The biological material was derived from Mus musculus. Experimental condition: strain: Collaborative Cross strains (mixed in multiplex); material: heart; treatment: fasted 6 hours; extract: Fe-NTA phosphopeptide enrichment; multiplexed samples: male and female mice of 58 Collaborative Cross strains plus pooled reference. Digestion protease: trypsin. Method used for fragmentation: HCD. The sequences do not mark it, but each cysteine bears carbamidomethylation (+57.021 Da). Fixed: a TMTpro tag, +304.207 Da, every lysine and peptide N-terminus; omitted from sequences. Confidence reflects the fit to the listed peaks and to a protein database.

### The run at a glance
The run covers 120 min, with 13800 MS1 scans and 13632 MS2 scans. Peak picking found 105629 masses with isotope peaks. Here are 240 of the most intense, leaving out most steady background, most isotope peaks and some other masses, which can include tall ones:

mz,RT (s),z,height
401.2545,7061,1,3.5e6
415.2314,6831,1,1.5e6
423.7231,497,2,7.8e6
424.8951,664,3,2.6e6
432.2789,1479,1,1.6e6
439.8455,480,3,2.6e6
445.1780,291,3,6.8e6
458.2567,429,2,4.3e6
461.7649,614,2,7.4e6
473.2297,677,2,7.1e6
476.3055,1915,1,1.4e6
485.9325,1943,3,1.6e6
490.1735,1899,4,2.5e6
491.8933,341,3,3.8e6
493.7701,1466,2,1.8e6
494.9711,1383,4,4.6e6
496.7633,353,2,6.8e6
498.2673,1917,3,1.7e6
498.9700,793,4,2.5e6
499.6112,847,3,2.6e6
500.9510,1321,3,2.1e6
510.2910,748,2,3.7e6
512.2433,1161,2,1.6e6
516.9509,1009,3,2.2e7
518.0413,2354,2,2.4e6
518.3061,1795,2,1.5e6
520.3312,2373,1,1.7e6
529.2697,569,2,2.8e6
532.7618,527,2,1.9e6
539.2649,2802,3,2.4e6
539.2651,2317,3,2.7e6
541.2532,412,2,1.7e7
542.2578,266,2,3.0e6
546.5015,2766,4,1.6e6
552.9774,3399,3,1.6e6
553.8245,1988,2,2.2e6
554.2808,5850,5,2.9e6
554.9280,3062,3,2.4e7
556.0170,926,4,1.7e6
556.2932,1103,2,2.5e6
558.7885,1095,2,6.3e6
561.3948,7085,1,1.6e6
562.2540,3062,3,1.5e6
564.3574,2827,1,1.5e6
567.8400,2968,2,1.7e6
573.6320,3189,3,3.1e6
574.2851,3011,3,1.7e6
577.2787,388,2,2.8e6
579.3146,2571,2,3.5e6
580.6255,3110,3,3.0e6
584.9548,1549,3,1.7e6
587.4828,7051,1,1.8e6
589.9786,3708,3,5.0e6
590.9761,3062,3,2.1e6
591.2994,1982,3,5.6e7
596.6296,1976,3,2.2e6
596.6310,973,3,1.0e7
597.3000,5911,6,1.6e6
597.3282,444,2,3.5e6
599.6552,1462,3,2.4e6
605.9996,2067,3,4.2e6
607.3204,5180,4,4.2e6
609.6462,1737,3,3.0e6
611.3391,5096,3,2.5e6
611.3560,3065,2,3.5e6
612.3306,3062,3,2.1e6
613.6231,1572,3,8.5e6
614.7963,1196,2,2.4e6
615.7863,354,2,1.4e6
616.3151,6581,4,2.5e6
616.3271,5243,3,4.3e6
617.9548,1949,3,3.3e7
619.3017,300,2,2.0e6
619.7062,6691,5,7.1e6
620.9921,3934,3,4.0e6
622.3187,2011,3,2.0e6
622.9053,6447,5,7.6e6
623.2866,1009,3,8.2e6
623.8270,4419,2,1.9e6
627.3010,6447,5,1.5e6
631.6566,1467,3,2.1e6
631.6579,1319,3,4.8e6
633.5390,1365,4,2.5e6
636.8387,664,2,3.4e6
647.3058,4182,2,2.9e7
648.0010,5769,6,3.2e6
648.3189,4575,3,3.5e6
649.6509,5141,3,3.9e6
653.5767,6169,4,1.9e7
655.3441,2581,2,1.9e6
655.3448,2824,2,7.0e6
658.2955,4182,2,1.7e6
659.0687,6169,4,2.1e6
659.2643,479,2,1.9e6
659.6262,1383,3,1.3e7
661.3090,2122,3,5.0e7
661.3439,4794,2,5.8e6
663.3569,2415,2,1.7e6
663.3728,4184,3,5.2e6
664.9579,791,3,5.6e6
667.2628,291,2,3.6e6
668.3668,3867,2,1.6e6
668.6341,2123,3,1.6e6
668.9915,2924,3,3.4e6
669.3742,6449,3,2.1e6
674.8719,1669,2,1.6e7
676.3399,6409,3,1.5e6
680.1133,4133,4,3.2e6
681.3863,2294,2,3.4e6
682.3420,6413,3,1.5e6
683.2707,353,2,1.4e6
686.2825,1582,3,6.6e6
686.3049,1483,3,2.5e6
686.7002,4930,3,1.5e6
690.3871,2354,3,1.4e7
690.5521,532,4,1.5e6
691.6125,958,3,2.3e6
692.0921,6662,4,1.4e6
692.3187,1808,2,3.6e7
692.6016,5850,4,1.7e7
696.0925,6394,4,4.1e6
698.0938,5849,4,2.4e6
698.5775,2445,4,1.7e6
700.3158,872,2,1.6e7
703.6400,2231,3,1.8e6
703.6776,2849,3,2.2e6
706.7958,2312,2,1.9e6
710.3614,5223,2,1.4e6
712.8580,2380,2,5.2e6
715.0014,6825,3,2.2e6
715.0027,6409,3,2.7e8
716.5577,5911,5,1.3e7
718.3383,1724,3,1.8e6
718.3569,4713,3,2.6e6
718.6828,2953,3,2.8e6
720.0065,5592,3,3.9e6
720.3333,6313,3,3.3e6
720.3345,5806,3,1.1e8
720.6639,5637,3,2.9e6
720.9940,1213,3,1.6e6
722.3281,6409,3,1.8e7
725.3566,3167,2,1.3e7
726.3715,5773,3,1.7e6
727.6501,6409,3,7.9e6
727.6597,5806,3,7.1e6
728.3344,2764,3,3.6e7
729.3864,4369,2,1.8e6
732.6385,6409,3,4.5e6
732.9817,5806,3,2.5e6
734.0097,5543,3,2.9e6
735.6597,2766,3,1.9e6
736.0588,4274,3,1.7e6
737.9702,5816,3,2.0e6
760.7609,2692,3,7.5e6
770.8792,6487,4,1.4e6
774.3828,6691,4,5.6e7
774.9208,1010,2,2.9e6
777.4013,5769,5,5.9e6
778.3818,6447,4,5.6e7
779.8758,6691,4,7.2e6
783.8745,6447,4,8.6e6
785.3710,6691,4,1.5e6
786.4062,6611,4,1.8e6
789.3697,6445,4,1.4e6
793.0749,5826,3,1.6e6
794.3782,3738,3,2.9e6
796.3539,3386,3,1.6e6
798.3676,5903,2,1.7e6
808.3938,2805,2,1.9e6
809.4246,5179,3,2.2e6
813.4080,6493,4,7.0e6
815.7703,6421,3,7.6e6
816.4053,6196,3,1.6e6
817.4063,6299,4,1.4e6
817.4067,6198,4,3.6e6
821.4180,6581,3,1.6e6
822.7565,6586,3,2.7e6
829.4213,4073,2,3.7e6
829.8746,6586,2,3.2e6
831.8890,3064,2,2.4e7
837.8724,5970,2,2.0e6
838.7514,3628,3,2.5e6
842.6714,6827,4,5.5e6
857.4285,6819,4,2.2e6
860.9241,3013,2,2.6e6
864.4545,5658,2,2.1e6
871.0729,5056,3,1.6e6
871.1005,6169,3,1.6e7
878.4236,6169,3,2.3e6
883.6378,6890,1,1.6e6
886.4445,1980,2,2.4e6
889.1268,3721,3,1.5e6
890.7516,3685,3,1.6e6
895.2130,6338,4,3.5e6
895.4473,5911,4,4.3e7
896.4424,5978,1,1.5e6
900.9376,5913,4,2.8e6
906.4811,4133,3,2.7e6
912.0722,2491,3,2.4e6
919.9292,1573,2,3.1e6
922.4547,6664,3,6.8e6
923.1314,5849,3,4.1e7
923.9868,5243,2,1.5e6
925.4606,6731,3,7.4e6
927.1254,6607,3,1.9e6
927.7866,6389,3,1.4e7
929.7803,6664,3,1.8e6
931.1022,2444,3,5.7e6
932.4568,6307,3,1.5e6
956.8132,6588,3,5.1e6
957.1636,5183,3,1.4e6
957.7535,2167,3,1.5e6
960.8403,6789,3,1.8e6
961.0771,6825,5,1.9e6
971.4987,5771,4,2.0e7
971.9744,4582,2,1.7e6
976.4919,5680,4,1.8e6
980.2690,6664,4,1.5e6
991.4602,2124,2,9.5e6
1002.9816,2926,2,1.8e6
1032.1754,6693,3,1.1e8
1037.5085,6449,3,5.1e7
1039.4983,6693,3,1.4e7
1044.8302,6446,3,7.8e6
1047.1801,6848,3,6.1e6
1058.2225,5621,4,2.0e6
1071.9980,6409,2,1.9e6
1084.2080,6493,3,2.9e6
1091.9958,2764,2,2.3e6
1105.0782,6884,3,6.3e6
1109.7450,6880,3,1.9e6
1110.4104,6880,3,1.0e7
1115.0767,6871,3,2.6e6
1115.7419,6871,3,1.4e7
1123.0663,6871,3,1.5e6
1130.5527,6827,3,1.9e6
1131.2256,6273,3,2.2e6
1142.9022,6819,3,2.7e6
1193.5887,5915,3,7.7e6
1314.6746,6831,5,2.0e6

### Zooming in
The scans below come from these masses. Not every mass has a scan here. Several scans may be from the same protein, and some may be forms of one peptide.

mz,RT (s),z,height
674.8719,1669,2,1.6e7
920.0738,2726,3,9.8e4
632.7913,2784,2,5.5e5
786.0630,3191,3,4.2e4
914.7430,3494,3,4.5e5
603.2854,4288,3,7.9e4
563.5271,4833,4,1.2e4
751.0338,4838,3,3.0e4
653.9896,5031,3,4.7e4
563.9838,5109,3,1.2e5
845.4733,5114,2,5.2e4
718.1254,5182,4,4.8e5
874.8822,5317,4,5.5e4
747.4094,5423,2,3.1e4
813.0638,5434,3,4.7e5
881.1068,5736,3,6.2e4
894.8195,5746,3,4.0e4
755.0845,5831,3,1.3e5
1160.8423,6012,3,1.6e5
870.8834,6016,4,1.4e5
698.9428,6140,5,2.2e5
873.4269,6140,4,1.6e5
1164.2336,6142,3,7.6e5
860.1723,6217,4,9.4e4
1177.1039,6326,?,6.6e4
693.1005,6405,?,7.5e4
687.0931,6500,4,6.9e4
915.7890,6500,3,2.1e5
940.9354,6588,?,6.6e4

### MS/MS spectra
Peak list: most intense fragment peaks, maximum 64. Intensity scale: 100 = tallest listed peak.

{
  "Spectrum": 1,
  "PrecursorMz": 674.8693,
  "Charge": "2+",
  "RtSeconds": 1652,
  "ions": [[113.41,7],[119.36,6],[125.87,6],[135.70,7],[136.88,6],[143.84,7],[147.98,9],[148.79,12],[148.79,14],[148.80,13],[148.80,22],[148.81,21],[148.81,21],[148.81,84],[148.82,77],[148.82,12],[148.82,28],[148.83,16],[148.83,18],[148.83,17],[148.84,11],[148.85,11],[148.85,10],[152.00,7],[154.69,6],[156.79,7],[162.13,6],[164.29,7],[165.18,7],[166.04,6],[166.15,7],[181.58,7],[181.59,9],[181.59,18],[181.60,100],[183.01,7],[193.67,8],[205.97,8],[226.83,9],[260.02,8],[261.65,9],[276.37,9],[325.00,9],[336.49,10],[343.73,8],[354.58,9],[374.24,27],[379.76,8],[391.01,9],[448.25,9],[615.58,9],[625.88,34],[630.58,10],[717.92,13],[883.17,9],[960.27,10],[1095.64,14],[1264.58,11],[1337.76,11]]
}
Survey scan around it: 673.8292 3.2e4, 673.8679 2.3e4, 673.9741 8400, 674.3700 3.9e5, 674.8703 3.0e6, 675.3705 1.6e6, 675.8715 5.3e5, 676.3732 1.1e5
Match: unassigned

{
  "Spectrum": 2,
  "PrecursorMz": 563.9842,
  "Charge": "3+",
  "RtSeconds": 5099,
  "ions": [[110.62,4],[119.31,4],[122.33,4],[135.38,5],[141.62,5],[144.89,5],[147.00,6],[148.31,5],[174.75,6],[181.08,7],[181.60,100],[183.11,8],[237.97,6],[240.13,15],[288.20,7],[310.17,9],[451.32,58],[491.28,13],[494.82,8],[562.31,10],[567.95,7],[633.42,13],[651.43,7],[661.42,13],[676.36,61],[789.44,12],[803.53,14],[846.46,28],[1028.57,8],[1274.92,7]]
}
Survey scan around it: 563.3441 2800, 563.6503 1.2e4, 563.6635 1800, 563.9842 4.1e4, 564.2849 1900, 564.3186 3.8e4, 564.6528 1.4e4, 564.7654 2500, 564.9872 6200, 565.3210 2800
Match: ADAGGLGIS[Phospho]IK
P(correct): 0.99
From: Alpha-1-syntrophin (Snta1, Q61234)
Ions assigned: 676.36 is b5 | 451.32 is y1 | 846.46 is b7 | 803.53 is y5-H3PO4 | 491.28 is b2 | 633.42 is y3-H3PO4 | 789.44 is b6 | 562.31 is b3 | 1028.57 is b9-H3PO4

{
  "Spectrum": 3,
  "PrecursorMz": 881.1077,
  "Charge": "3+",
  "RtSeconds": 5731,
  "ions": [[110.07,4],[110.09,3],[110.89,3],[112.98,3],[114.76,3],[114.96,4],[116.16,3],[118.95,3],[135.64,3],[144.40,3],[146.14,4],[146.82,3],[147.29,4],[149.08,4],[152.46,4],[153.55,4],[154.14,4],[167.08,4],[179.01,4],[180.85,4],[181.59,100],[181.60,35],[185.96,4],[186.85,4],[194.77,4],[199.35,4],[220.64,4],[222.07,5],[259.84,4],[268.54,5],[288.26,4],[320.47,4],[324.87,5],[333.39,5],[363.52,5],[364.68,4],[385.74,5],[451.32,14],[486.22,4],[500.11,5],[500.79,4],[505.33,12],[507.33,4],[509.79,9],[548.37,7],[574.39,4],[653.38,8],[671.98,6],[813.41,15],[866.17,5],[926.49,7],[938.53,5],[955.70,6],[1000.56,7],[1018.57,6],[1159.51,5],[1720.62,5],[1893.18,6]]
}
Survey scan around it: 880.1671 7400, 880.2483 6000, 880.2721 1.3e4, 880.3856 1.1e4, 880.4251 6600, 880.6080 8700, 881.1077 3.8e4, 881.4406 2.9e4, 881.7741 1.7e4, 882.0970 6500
Match: SLPSVETLGCTS[Phospho]VICSDK
P(correct): 0.50
Close rivals: SLPSVETLGCT[Phospho]SVICSDK 0.30; SLPS[Phospho]VETLGCTSVICSDK 0.05
From: Sarcoplasmic/endoplasmic reticulum calcium ATPase 2 (Atp2a2, O55143) (or a close relative)
Ions assigned (first sequence): 813.41 is y4 | 451.32 is y1 | 505.33 is b2 | 653.38 is y3 | 1000.56 is b7-H2O | 926.49 is y5 | 1018.57 is b7 | 574.39 is a3

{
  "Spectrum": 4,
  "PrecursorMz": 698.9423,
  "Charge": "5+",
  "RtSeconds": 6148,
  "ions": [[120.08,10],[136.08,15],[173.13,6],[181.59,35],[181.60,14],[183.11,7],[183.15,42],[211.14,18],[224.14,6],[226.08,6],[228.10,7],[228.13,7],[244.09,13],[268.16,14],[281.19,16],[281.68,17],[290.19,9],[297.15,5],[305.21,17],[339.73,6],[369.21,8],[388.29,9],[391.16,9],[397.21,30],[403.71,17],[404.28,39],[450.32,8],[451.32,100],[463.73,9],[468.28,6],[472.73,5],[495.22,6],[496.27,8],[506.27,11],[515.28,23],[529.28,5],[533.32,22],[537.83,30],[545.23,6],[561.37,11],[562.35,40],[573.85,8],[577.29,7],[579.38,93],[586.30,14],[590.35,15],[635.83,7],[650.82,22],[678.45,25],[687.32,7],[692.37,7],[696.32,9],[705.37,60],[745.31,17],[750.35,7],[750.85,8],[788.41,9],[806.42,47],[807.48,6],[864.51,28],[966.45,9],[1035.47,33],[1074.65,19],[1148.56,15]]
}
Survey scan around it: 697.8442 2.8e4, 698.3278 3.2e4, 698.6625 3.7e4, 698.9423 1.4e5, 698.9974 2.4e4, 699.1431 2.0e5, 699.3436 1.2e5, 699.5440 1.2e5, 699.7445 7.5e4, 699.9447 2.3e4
Match: VEGDTCS[Phospho]LNEFSITGSTYAPIGEVQK
P(correct): 0.98
From: Sarcoplasmic/endoplasmic reticulum calcium ATPase 2 (Atp2a2, O55143)
Ions assigned: 451.32 is y1 | 579.38 is y2 | 705.37 is b4 | 806.42 is b5 | 183.15 is PI-CO internal | 562.35 is a3 | 404.28 is b1 | 1035.47 is b7-H3PO4 | 537.83 is y7(2+) | 397.21 is PIGE internal | 864.51 is y5 | 678.45 is y3 | 533.32 is b2 | 1074.65 is y7 | 211.14 is PI internal | 281.68 is y2-NH3(2+) | 305.21 is whole tag | 1148.56 is b8-H3PO4 | 136.08 is immonium Y | 590.35 is b3 | 268.16 is PIG internal | 244.09 is NE internal | 561.37 is y2-H2O | 120.08 is immonium F | 391.16 is NEF internal | 788.41 is b5-H2O | 966.45 is b6 | 290.19 is y2(2+) | 496.27 is PIGEV internal | 228.13 is LN internal | 226.08 is NE-H2O internal | 339.73 is y3(2+) | 807.48 is y4

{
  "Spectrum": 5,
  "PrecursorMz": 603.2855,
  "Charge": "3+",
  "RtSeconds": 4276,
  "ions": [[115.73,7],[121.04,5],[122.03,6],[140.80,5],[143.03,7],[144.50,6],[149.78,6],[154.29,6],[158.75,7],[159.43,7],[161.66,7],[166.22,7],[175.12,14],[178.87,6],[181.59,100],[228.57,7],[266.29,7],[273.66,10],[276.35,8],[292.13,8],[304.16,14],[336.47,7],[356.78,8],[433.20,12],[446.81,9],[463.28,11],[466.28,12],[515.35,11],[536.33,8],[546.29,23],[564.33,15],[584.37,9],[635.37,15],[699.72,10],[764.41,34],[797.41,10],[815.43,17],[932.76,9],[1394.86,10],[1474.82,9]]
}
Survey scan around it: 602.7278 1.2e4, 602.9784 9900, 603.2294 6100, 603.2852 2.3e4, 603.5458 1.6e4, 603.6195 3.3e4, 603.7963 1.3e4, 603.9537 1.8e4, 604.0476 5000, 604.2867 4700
Match: TGTAEMSS[Phospho]ILEER
P(correct): 0.50
Close rivals: TGTAEMS[Phospho]SILEER 0.50
From: ATP synthase F(1) complex subunit alpha, mitochondrial (Atp5f1a, Q03265)
Ions assigned (first sequence): 764.41 is b5 | 546.29 is y4 | 815.43 is y7-H3PO4 | 635.37 is b4 | 564.33 is b3 | 304.16 is y2 | 175.12 is y1 | 433.20 is y3 | 463.28 is b2 | 536.33 is a3

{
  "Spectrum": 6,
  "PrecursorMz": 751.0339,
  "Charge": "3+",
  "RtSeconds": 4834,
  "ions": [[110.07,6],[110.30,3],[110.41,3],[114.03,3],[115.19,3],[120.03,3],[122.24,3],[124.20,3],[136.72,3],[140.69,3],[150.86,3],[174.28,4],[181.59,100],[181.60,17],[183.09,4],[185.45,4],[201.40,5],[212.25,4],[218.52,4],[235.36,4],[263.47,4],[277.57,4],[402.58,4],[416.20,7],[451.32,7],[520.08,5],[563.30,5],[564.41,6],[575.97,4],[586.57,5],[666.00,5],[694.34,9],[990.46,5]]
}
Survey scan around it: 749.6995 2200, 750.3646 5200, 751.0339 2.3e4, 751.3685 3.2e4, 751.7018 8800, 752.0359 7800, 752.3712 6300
Match: EEMHLEDS[Phospho]ANFIK
P(correct): 0.90
From: Sarcoplasmic/endoplasmic reticulum calcium ATPase 2 (Atp2a2, O55143)
Ions assigned: 694.34 is b3 | 451.32 is y1 | 416.20 is b4(2+) | 110.07 is immonium H | 564.41 is y2 | 563.30 is b2

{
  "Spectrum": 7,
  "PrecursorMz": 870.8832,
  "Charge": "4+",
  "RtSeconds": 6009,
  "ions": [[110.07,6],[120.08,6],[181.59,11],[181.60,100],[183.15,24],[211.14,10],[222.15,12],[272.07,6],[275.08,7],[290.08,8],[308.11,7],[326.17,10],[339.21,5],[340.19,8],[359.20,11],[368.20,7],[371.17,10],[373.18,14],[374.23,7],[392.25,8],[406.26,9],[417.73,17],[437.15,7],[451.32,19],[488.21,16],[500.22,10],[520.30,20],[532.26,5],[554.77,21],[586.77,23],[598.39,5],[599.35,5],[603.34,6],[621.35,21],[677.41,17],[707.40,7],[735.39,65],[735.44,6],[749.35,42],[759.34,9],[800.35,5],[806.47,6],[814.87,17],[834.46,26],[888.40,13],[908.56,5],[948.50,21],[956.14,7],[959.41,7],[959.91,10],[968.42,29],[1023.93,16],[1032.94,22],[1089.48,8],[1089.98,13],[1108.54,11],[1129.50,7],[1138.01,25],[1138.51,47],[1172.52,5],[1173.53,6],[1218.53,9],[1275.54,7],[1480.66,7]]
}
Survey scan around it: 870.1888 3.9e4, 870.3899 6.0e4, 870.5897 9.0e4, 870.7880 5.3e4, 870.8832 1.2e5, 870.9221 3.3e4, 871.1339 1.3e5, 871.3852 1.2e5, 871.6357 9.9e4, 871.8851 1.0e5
Match: TNTNVNCPIECFMPLDVQADRDDS[Phospho]RE
P(correct): 0.99
From: Fibronectin (Fn1, P11276)
Ions assigned: 735.39 is b4 | 1138.51 is y19-H3PO4(2+)+i | 749.35 is y13-H3PO4(2+) | 968.42 is y16-H3PO4(2+) | 834.46 is b5 | 1138.01 is y19-H3PO4(2+) | 183.15 is PI-CO internal | 586.77 is y10-H3PO4(2+) | 1032.94 is y17-H3PO4(2+) | 948.50 is b6 | 621.35 is b3 | 520.30 is b2 | 814.87 is y14-H3PO4(2+) | 488.21 is y4-H3PO4 | 373.18 is y3-H3PO4 | 1089.98 is y18-H3PO4(2+)+i | 888.40 is y15-H3PO4(2+) | 1108.54 is b7 | 326.17 is PLD internal | 371.17 is CPI internal | 211.14 is PI internal | 500.22 is CPIE internal | 759.34 is y6-H3PO4 | 406.26 is b1 | 290.08 is EC internal | 340.19 is PIE internal | 1089.48 is y18-H3PO4(2+) | 308.11 is CF internal | 437.15 is ECF internal | 275.08 is NC internal | 707.40 is a4 | 120.08 is immonium F | 806.47 is a5 | 603.34 is b3-H2O | 1173.53 is y10-H3PO4+i | 272.07 is EC-H2O internal | 1172.52 is y10-H3PO4

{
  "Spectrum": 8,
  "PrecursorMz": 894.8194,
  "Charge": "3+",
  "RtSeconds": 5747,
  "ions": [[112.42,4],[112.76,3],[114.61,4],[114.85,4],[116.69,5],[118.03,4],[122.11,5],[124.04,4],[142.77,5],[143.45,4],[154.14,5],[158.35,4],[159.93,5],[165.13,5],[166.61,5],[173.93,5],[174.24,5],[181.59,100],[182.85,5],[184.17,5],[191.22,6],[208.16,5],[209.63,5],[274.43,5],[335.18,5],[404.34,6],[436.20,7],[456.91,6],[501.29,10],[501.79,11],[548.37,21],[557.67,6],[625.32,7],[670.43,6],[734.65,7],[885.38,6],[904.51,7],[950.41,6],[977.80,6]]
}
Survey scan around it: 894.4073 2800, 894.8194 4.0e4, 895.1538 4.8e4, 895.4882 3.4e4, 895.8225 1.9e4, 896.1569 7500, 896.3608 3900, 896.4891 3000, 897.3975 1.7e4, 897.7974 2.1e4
Match: RGSADIIPLTATT[Phospho]PPCVPK
P(correct): 0.35
Close rivals: RGSADIIPLTAT[Phospho]TPPCVPK 0.10; RGSADIIPLT[Phospho]ATTPPCVPK 0.05; RGS[Phospho]ADIIPLTATTPPCVPK 0.05; something else 0.45
From: SH3 and PX domain-containing protein 2A (Sh3pxd2a, O89032), if the peptide is right
Ions assigned (first sequence): 548.37 is y2 | 501.79 is y6(2+)+i | 501.29 is y6(2+) | 904.51 is b6

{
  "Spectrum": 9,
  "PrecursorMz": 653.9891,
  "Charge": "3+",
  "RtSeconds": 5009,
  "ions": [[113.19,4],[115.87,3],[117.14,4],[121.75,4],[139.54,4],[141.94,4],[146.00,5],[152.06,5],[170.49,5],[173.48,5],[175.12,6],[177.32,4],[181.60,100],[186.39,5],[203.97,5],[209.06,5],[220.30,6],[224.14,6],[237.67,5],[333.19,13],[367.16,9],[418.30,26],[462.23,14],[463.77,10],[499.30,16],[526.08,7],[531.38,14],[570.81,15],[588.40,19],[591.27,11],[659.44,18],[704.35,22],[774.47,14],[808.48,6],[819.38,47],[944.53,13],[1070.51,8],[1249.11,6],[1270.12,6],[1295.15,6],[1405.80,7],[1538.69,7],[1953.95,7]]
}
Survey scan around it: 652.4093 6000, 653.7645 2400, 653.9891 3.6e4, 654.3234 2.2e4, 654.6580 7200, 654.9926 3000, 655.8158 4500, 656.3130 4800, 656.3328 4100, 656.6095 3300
Match: ILGADTS[Phospho]VDLEETGR
P(correct): 0.55
Close rivals: ILGADT[Phospho]SVDLEETGR 0.40
From: ATP synthase F(1) complex subunit alpha, mitochondrial (Atp5f1a, Q03265)
Ions assigned (first sequence): 819.38 is y7 | 418.30 is b1 | 704.35 is y6 | 588.40 is b3 | 659.44 is b4 | 774.47 is b5 | 462.23 is y4 | 531.38 is b2 | 333.19 is y3 | 944.53 is b7-H3PO4 | 591.27 is y5 | 175.12 is y1

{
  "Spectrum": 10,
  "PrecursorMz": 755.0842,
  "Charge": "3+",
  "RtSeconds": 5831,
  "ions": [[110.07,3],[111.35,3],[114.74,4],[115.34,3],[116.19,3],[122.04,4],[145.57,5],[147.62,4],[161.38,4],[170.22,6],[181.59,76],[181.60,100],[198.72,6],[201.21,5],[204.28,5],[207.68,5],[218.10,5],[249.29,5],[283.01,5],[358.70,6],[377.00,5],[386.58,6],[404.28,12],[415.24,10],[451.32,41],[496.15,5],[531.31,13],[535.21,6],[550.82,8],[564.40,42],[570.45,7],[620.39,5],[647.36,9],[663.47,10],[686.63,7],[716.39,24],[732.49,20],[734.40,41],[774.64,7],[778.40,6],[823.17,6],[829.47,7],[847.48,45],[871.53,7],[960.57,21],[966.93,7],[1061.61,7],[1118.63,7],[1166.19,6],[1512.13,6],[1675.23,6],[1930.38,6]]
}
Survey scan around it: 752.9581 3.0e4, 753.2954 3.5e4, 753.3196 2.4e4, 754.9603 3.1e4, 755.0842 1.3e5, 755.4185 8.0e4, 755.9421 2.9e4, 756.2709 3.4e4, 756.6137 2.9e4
Match: VDQSILTGESVS[Phospho]VIK
P(correct): 0.90
Close rivals: VDQSILTGES[Phospho]VSVIK 0.05
From: Sarcoplasmic/endoplasmic reticulum calcium ATPase 2 (Atp2a2, O55143) (or a close relative)
Ions assigned (first sequence): 847.48 is b5 | 564.40 is y2 | 451.32 is y1 | 734.40 is b4 | 716.39 is b4-H2O | 960.57 is b6 | 732.49 is y4-H3PO4 | 404.28 is b1 | 663.47 is y3 | 647.36 is b3 | 829.47 is b5-H2O | 1061.61 is b7 | 1118.63 is b8

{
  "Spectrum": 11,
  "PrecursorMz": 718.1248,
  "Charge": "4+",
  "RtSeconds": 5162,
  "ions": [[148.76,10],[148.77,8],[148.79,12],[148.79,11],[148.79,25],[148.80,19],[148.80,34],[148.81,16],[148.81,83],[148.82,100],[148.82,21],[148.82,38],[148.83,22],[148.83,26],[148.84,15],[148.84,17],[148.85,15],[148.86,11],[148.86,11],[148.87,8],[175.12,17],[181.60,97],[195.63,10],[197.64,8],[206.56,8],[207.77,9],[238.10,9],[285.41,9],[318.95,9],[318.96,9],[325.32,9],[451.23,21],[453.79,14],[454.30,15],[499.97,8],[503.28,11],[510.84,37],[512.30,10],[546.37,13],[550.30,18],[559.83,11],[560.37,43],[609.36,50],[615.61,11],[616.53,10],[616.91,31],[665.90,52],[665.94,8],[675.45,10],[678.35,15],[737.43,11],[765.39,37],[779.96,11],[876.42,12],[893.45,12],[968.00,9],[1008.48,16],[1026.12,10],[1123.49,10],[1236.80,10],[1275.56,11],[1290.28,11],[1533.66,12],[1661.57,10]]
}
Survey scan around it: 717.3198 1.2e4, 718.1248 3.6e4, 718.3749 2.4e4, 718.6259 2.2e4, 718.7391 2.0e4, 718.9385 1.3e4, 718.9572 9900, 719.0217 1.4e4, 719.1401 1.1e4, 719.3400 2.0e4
Match: KTS[Phospho]LVIVESTDDQSQVFER
P(correct): 0.60
Close rivals: KT[Phospho]SLVIVESTDDQSQVFER 0.35
From: Ankyrin-2 (Ank2, Q8C8R3)
Ions assigned (first sequence): 665.90 is b6(2+) | 609.36 is b5(2+) | 560.37 is b5-H3PO4(2+) | 765.39 is y6 | 510.84 is b4-H3PO4(2+) | 616.91 is b6-H3PO4(2+) | 451.23 is y3 | 550.30 is y4 | 175.12 is y1 | 1008.48 is y8 | 678.35 is y5 | 454.30 is b3-H3PO4(2+) | 876.42 is y15(2+) | 893.45 is y7 | 779.96 is b8(2+) | 559.83 is b4(2+) | 503.28 is b3(2+) | 1123.49 is y9

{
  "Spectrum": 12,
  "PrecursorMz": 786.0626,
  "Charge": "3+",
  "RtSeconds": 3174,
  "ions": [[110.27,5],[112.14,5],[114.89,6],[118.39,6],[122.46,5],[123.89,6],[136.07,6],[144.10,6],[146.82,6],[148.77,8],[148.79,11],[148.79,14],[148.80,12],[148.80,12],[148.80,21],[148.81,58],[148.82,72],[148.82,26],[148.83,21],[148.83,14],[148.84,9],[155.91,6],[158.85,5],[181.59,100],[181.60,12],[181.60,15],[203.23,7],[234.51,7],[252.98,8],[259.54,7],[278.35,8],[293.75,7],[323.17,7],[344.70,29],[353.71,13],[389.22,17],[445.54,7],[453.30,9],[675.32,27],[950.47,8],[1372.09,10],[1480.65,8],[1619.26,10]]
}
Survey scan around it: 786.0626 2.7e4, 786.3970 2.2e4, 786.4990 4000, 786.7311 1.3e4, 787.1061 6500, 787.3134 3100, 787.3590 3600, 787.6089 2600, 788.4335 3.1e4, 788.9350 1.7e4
Match: QTTAAAAATFSEQVGGGSGGAGR
P(correct): 0.60
Close rivals: something else 0.40
From: Synapsin-1 (Syn1, O88935), if the peptide is right
Ions assigned: 675.32 is y9

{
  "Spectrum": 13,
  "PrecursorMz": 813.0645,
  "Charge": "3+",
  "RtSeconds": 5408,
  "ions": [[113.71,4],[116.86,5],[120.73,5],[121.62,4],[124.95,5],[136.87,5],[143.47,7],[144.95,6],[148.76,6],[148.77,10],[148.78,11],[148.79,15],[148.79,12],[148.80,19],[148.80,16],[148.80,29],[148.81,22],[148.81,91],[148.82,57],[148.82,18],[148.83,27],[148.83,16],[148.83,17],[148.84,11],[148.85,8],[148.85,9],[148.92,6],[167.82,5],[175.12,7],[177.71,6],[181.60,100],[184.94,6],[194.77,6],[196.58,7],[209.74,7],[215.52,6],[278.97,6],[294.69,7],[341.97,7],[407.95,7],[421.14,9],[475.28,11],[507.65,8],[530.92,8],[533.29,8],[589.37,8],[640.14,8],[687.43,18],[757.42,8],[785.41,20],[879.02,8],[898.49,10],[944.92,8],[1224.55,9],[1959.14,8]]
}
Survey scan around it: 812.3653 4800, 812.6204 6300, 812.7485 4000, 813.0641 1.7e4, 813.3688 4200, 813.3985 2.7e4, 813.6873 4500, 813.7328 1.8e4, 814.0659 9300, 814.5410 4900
Match: TS[Phospho]LVIVESTDDQSQVFER
P(correct): 0.60
Close rivals: T[Phospho]SLVIVESTDDQSQVFER 0.30
From: Ankyrin-2 (Ank2, Q8C8R3)
Ions assigned (first sequence): 785.41 is b4 | 687.43 is b4-H3PO4 | 475.28 is b2-H3PO4 | 898.49 is b5 | 1224.55 is y10 | 757.42 is a4 | 175.12 is y1

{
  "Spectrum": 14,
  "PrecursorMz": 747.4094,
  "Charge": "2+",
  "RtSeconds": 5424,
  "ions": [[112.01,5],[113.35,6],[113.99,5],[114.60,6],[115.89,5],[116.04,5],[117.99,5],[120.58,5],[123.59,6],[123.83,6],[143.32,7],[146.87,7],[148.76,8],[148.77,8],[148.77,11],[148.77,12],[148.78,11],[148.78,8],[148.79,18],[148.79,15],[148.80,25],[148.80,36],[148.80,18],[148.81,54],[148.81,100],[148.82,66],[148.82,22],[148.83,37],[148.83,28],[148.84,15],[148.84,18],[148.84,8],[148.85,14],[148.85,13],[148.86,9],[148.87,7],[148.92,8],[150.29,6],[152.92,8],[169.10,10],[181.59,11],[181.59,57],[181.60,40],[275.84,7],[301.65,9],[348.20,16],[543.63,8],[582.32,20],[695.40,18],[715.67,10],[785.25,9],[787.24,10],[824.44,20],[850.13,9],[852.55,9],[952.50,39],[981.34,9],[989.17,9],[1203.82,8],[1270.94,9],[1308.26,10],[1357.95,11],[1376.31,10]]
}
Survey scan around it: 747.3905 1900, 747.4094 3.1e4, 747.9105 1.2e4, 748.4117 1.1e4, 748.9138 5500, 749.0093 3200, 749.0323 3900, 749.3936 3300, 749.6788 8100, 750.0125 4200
Match: NYLEQPAILE
P(correct): 0.90
From: a variant or close relative of Sarcoplasmic/endoplasmic reticulum calcium ATPase 2 (Atp2a2, O55143)
Ions assigned: 952.50 is b5 | 582.32 is b2 | 824.44 is b4 | 695.40 is b3

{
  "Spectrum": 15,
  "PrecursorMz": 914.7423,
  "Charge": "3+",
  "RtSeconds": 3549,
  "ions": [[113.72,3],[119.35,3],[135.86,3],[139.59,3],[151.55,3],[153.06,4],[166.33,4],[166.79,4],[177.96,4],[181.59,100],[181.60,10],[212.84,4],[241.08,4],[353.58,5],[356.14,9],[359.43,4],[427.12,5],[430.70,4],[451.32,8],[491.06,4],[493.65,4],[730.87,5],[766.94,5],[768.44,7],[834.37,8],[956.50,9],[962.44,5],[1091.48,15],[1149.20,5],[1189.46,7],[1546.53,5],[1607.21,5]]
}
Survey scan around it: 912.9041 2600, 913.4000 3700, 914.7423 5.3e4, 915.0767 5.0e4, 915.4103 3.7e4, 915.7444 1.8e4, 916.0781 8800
Match: ESES[Phospho]DQEPEEEIGMTSEK
P(correct): 0.55
Close rivals: ES[Phospho]ESDQEPEEEIGMTSEK 0.35
From: Ankyrin-2 (Ank2, Q8C8R3)
Ions assigned (first sequence): 1091.48 is b7-H3PO4 | 356.14 is EPE internal | 956.50 is y6 | 834.37 is b5-H3PO4 | 451.32 is y1 | 1189.46 is b7 | 768.44 is y4 | 962.44 is b6-H3PO4

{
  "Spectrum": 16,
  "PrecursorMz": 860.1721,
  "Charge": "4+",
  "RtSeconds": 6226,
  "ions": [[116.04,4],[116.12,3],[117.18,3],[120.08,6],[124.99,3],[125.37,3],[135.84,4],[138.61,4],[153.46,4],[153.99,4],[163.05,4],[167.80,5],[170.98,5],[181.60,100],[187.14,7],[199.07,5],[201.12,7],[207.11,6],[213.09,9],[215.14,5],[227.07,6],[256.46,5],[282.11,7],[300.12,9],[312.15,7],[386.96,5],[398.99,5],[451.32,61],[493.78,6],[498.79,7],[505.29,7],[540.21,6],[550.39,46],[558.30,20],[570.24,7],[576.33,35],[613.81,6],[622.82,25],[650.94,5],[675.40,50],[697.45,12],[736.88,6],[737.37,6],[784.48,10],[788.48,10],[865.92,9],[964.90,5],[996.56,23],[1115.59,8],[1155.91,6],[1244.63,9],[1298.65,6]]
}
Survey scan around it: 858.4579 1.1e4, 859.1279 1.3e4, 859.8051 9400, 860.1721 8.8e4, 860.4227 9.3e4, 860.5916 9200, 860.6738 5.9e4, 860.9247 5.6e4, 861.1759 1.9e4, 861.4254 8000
Match: EAAVLS[Phospho]EEELDQEVTIGDEPDSFVK
P(correct): 0.90
From: a variant or close relative of Microtubule-actin cross-linking factor 1, isoforms 1/2/3/4 (Macf1, Q9QXZ0)
Ions assigned: 451.32 is y1 | 675.40 is b4 | 550.39 is y2 | 576.33 is b3 | 996.56 is y6 | 697.45 is y3 | 784.48 is y4 | 788.48 is b5 | 213.09 is PD internal | 300.12 is PDS internal | 1244.63 is b9-H3PO4 | 1115.59 is b8-H3PO4 | 187.14 is TI-CO internal | 282.11 is PDS-H2O internal | 505.29 is b2 | 498.79 is y6(2+) | 201.12 is VT internal | 120.08 is immonium F | 215.14 is TI internal

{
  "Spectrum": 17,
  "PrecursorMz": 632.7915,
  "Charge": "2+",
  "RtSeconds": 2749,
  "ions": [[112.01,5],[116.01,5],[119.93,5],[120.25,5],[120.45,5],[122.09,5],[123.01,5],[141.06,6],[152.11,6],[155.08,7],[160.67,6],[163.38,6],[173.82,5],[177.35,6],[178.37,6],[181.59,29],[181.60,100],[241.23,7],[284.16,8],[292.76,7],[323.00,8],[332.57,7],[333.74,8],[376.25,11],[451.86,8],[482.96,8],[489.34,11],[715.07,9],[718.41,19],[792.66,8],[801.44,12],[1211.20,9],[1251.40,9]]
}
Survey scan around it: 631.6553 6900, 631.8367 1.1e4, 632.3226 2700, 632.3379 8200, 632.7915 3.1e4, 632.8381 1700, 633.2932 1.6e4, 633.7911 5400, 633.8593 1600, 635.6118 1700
Match: no reliable match

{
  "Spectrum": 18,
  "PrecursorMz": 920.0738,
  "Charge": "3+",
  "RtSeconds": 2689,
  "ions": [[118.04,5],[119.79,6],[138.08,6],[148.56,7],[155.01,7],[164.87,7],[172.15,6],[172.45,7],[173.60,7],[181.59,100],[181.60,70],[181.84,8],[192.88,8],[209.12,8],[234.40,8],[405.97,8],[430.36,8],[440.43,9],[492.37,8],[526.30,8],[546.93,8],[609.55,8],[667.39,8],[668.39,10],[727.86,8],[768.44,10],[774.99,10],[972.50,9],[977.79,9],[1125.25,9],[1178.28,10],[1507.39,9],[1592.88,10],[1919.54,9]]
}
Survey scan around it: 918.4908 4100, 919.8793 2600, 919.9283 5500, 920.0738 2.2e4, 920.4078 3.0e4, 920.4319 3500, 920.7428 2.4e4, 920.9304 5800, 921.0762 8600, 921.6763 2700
Match: ESES[Phospho]DQEPEEEIGM[Oxidation]TSEK
P(correct): 0.30
Close rivals: ES[Phospho]ESDQEPEEEIGM[Oxidation]TSEK 0.25; something else 0.45
From: Ankyrin-2 (Ank2, Q8C8R3), if the peptide is right
Ions assigned (first sequence): 768.44 is y4 | 972.50 is y6 | 667.39 is y3 | 727.86 is y10-H2O(2+)

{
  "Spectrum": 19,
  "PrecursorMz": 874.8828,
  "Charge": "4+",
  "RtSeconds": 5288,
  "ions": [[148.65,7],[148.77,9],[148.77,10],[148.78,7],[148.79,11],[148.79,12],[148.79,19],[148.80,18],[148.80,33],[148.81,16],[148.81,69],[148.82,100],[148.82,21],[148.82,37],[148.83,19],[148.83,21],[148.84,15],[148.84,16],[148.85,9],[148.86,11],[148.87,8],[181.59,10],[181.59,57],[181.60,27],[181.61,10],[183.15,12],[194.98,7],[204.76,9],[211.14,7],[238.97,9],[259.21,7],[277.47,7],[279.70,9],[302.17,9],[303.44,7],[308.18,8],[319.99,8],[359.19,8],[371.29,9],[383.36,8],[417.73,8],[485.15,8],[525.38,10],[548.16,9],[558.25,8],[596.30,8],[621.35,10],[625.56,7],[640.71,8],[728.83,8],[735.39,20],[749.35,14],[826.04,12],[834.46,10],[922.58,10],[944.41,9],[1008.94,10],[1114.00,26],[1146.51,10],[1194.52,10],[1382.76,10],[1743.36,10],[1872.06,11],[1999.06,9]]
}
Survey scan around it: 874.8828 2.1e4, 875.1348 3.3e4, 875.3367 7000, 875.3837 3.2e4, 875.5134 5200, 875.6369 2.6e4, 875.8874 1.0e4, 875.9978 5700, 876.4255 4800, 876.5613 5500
Relative to scan 7, this peptide measures about 16.00 Da heavier. Recurring here: that scan's b3, b4 and b5.
Match: TNTNVNCPIECFM[Oxidation]PLDVQADRDDS[Phospho]RE
P(correct): 0.60
Close rivals: something else 0.40
From: Fibronectin (Fn1, P11276), if the peptide is right
Ions assigned: 735.39 is b4 | 749.35 is y13-H3PO4(2+) | 834.46 is b5 | 621.35 is b3

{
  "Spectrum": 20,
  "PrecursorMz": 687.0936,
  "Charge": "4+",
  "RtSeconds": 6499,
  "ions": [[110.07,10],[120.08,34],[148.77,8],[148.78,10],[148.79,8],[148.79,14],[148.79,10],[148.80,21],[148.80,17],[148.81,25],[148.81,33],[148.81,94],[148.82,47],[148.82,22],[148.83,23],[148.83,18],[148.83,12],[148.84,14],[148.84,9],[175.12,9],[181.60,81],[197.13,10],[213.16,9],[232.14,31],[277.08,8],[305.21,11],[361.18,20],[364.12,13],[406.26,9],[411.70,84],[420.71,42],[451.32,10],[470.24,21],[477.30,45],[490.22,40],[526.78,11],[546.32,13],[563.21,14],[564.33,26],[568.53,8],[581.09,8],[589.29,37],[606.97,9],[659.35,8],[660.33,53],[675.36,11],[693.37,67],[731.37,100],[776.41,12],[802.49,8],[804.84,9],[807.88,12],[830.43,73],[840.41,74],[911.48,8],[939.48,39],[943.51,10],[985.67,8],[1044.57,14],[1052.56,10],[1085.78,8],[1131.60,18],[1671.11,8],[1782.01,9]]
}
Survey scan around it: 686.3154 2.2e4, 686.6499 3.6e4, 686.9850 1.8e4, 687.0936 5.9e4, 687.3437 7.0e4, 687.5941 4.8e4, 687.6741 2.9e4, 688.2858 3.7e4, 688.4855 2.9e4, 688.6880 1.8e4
Match: TASEM[Oxidation]VLADDNFSTIVAAVEEGR
P(correct): 0.99
From: Sarcoplasmic/endoplasmic reticulum calcium ATPase 2 (Atp2a2, O55143) (or a close relative)
Ions assigned: 731.37 is y7 | 840.41 is b5 | 830.43 is y8 | 693.37 is b4 | 660.33 is y6 | 477.30 is b2 | 490.22 is y4 | 939.48 is b6 | 589.29 is y5 | 120.08 is immonium F | 232.14 is y2 | 564.33 is b3 | 361.18 is y3 | 1131.60 is y11 | 1044.57 is y10 | 364.12 is SEM[Oxidation] internal | 546.32 is b3-H2O | 776.41 is b5-CH4SO | 305.21 is whole tag | 675.36 is b4-H2O | 943.51 is y9 | 1052.56 is b7 | 213.16 is VL internal | 406.26 is b1 | 175.12 is y1 | 911.48 is a6 | 277.08 is EM[Oxidation] internal

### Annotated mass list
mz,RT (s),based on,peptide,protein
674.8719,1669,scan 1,no label,-
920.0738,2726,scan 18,ESES[Phospho]DQEPEEEIGM[Oxidation]TSEK (only a guess),"Ank2, if the peptide is right"
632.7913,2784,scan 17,no label,-
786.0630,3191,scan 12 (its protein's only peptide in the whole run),QTTAAAAATFSEQVGGGSGGAGR (uncertain),"Syn1, if the peptide is right (rests on one peptide)"
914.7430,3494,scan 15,ESES[Phospho]DQEPEEEIGMTSEK (site uncertain),Ank2
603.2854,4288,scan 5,TGTAEMSS[Phospho]ILEER (site uncertain),Atp5f1a
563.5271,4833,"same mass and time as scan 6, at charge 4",EEMHLEDS[Phospho]ANFIK,Atp2a2
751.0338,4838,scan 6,EEMHLEDS[Phospho]ANFIK,Atp2a2
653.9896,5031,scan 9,ILGADTS[Phospho]VDLEETGR (site uncertain),Atp5f1a
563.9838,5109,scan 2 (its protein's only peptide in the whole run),ADAGGLGIS[Phospho]IK,Snta1 (rests on one peptide)
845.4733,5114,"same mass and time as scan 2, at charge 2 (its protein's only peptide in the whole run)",ADAGGLGIS[Phospho]IK,Snta1 (rests on one peptide)
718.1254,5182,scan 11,KTS[Phospho]LVIVESTDDQSQVFER (site uncertain),Ank2
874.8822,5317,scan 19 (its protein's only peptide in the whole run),TNTNVNCPIECFM[Oxidation]PLDVQADRDDS[Phospho]RE (uncertain),"Fn1, if the peptide is right (rests on one peptide)"
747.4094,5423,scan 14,NYLEQPAILE,a variant or close relative of Atp2a2
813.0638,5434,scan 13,TS[Phospho]LVIVESTDDQSQVFER (site uncertain),Ank2
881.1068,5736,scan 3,SLPSVETLGCTS[Phospho]VICSDK (site uncertain),Atp2a2 (or a close relative)
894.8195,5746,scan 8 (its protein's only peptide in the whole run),RGSADIIPLTATT[Phospho]PPCVPK (only a guess),"Sh3pxd2a, if the peptide is right (rests on one peptide)"
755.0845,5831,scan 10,VDQSILTGESVS[Phospho]VIK (site uncertain),Atp2a2 (or a close relative)
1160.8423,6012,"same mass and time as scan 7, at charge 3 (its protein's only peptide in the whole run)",TNTNVNCPIECFMPLDVQADRDDS[Phospho]RE,Fn1 (rests on one peptide)
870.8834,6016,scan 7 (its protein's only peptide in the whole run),TNTNVNCPIECFMPLDVQADRDDS[Phospho]RE,Fn1 (rests on one peptide)
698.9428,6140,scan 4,VEGDTCS[Phospho]LNEFSITGSTYAPIGEVQK,Atp2a2
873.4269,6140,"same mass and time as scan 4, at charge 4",VEGDTCS[Phospho]LNEFSITGSTYAPIGEVQK,Atp2a2
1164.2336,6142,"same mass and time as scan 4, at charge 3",VEGDTCS[Phospho]LNEFSITGSTYAPIGEVQK,Atp2a2
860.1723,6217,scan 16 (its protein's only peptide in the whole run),EAAVLS[Phospho]EEELDQEVTIGDEPDSFVK,a variant or close relative of Macf1 (rests on one peptide)
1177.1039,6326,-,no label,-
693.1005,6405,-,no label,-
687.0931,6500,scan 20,TASEM[Oxidation]VLADDNFSTIVAAVEEGR,Atp2a2 (or a close relative)
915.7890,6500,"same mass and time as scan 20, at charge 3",TASEM[Oxidation]VLADDNFSTIVAAVEEGR,Atp2a2 (or a close relative)
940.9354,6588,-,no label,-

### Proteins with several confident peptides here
- Scans 3, 4, 6, 10, 14 and 20: 6 peptides of Sarcoplasmic/endoplasmic reticulum calcium ATPase 2 (Atp2a2, O55143) or of its close relatives.
- Scans 5 and 9: 2 peptides of ATP synthase F(1) complex subunit alpha, mitochondrial (Atp5f1a, Q03265). These scans cover residues 46-73 of its 553 residues.
- Scans 11, 13 and 15: 3 peptides of Ankyrin-2 (Ank2, Q8C8R3). These scans cover residues 1425-1442 and 3784-3802 of its 3898 residues. Scan 18 may belong here too.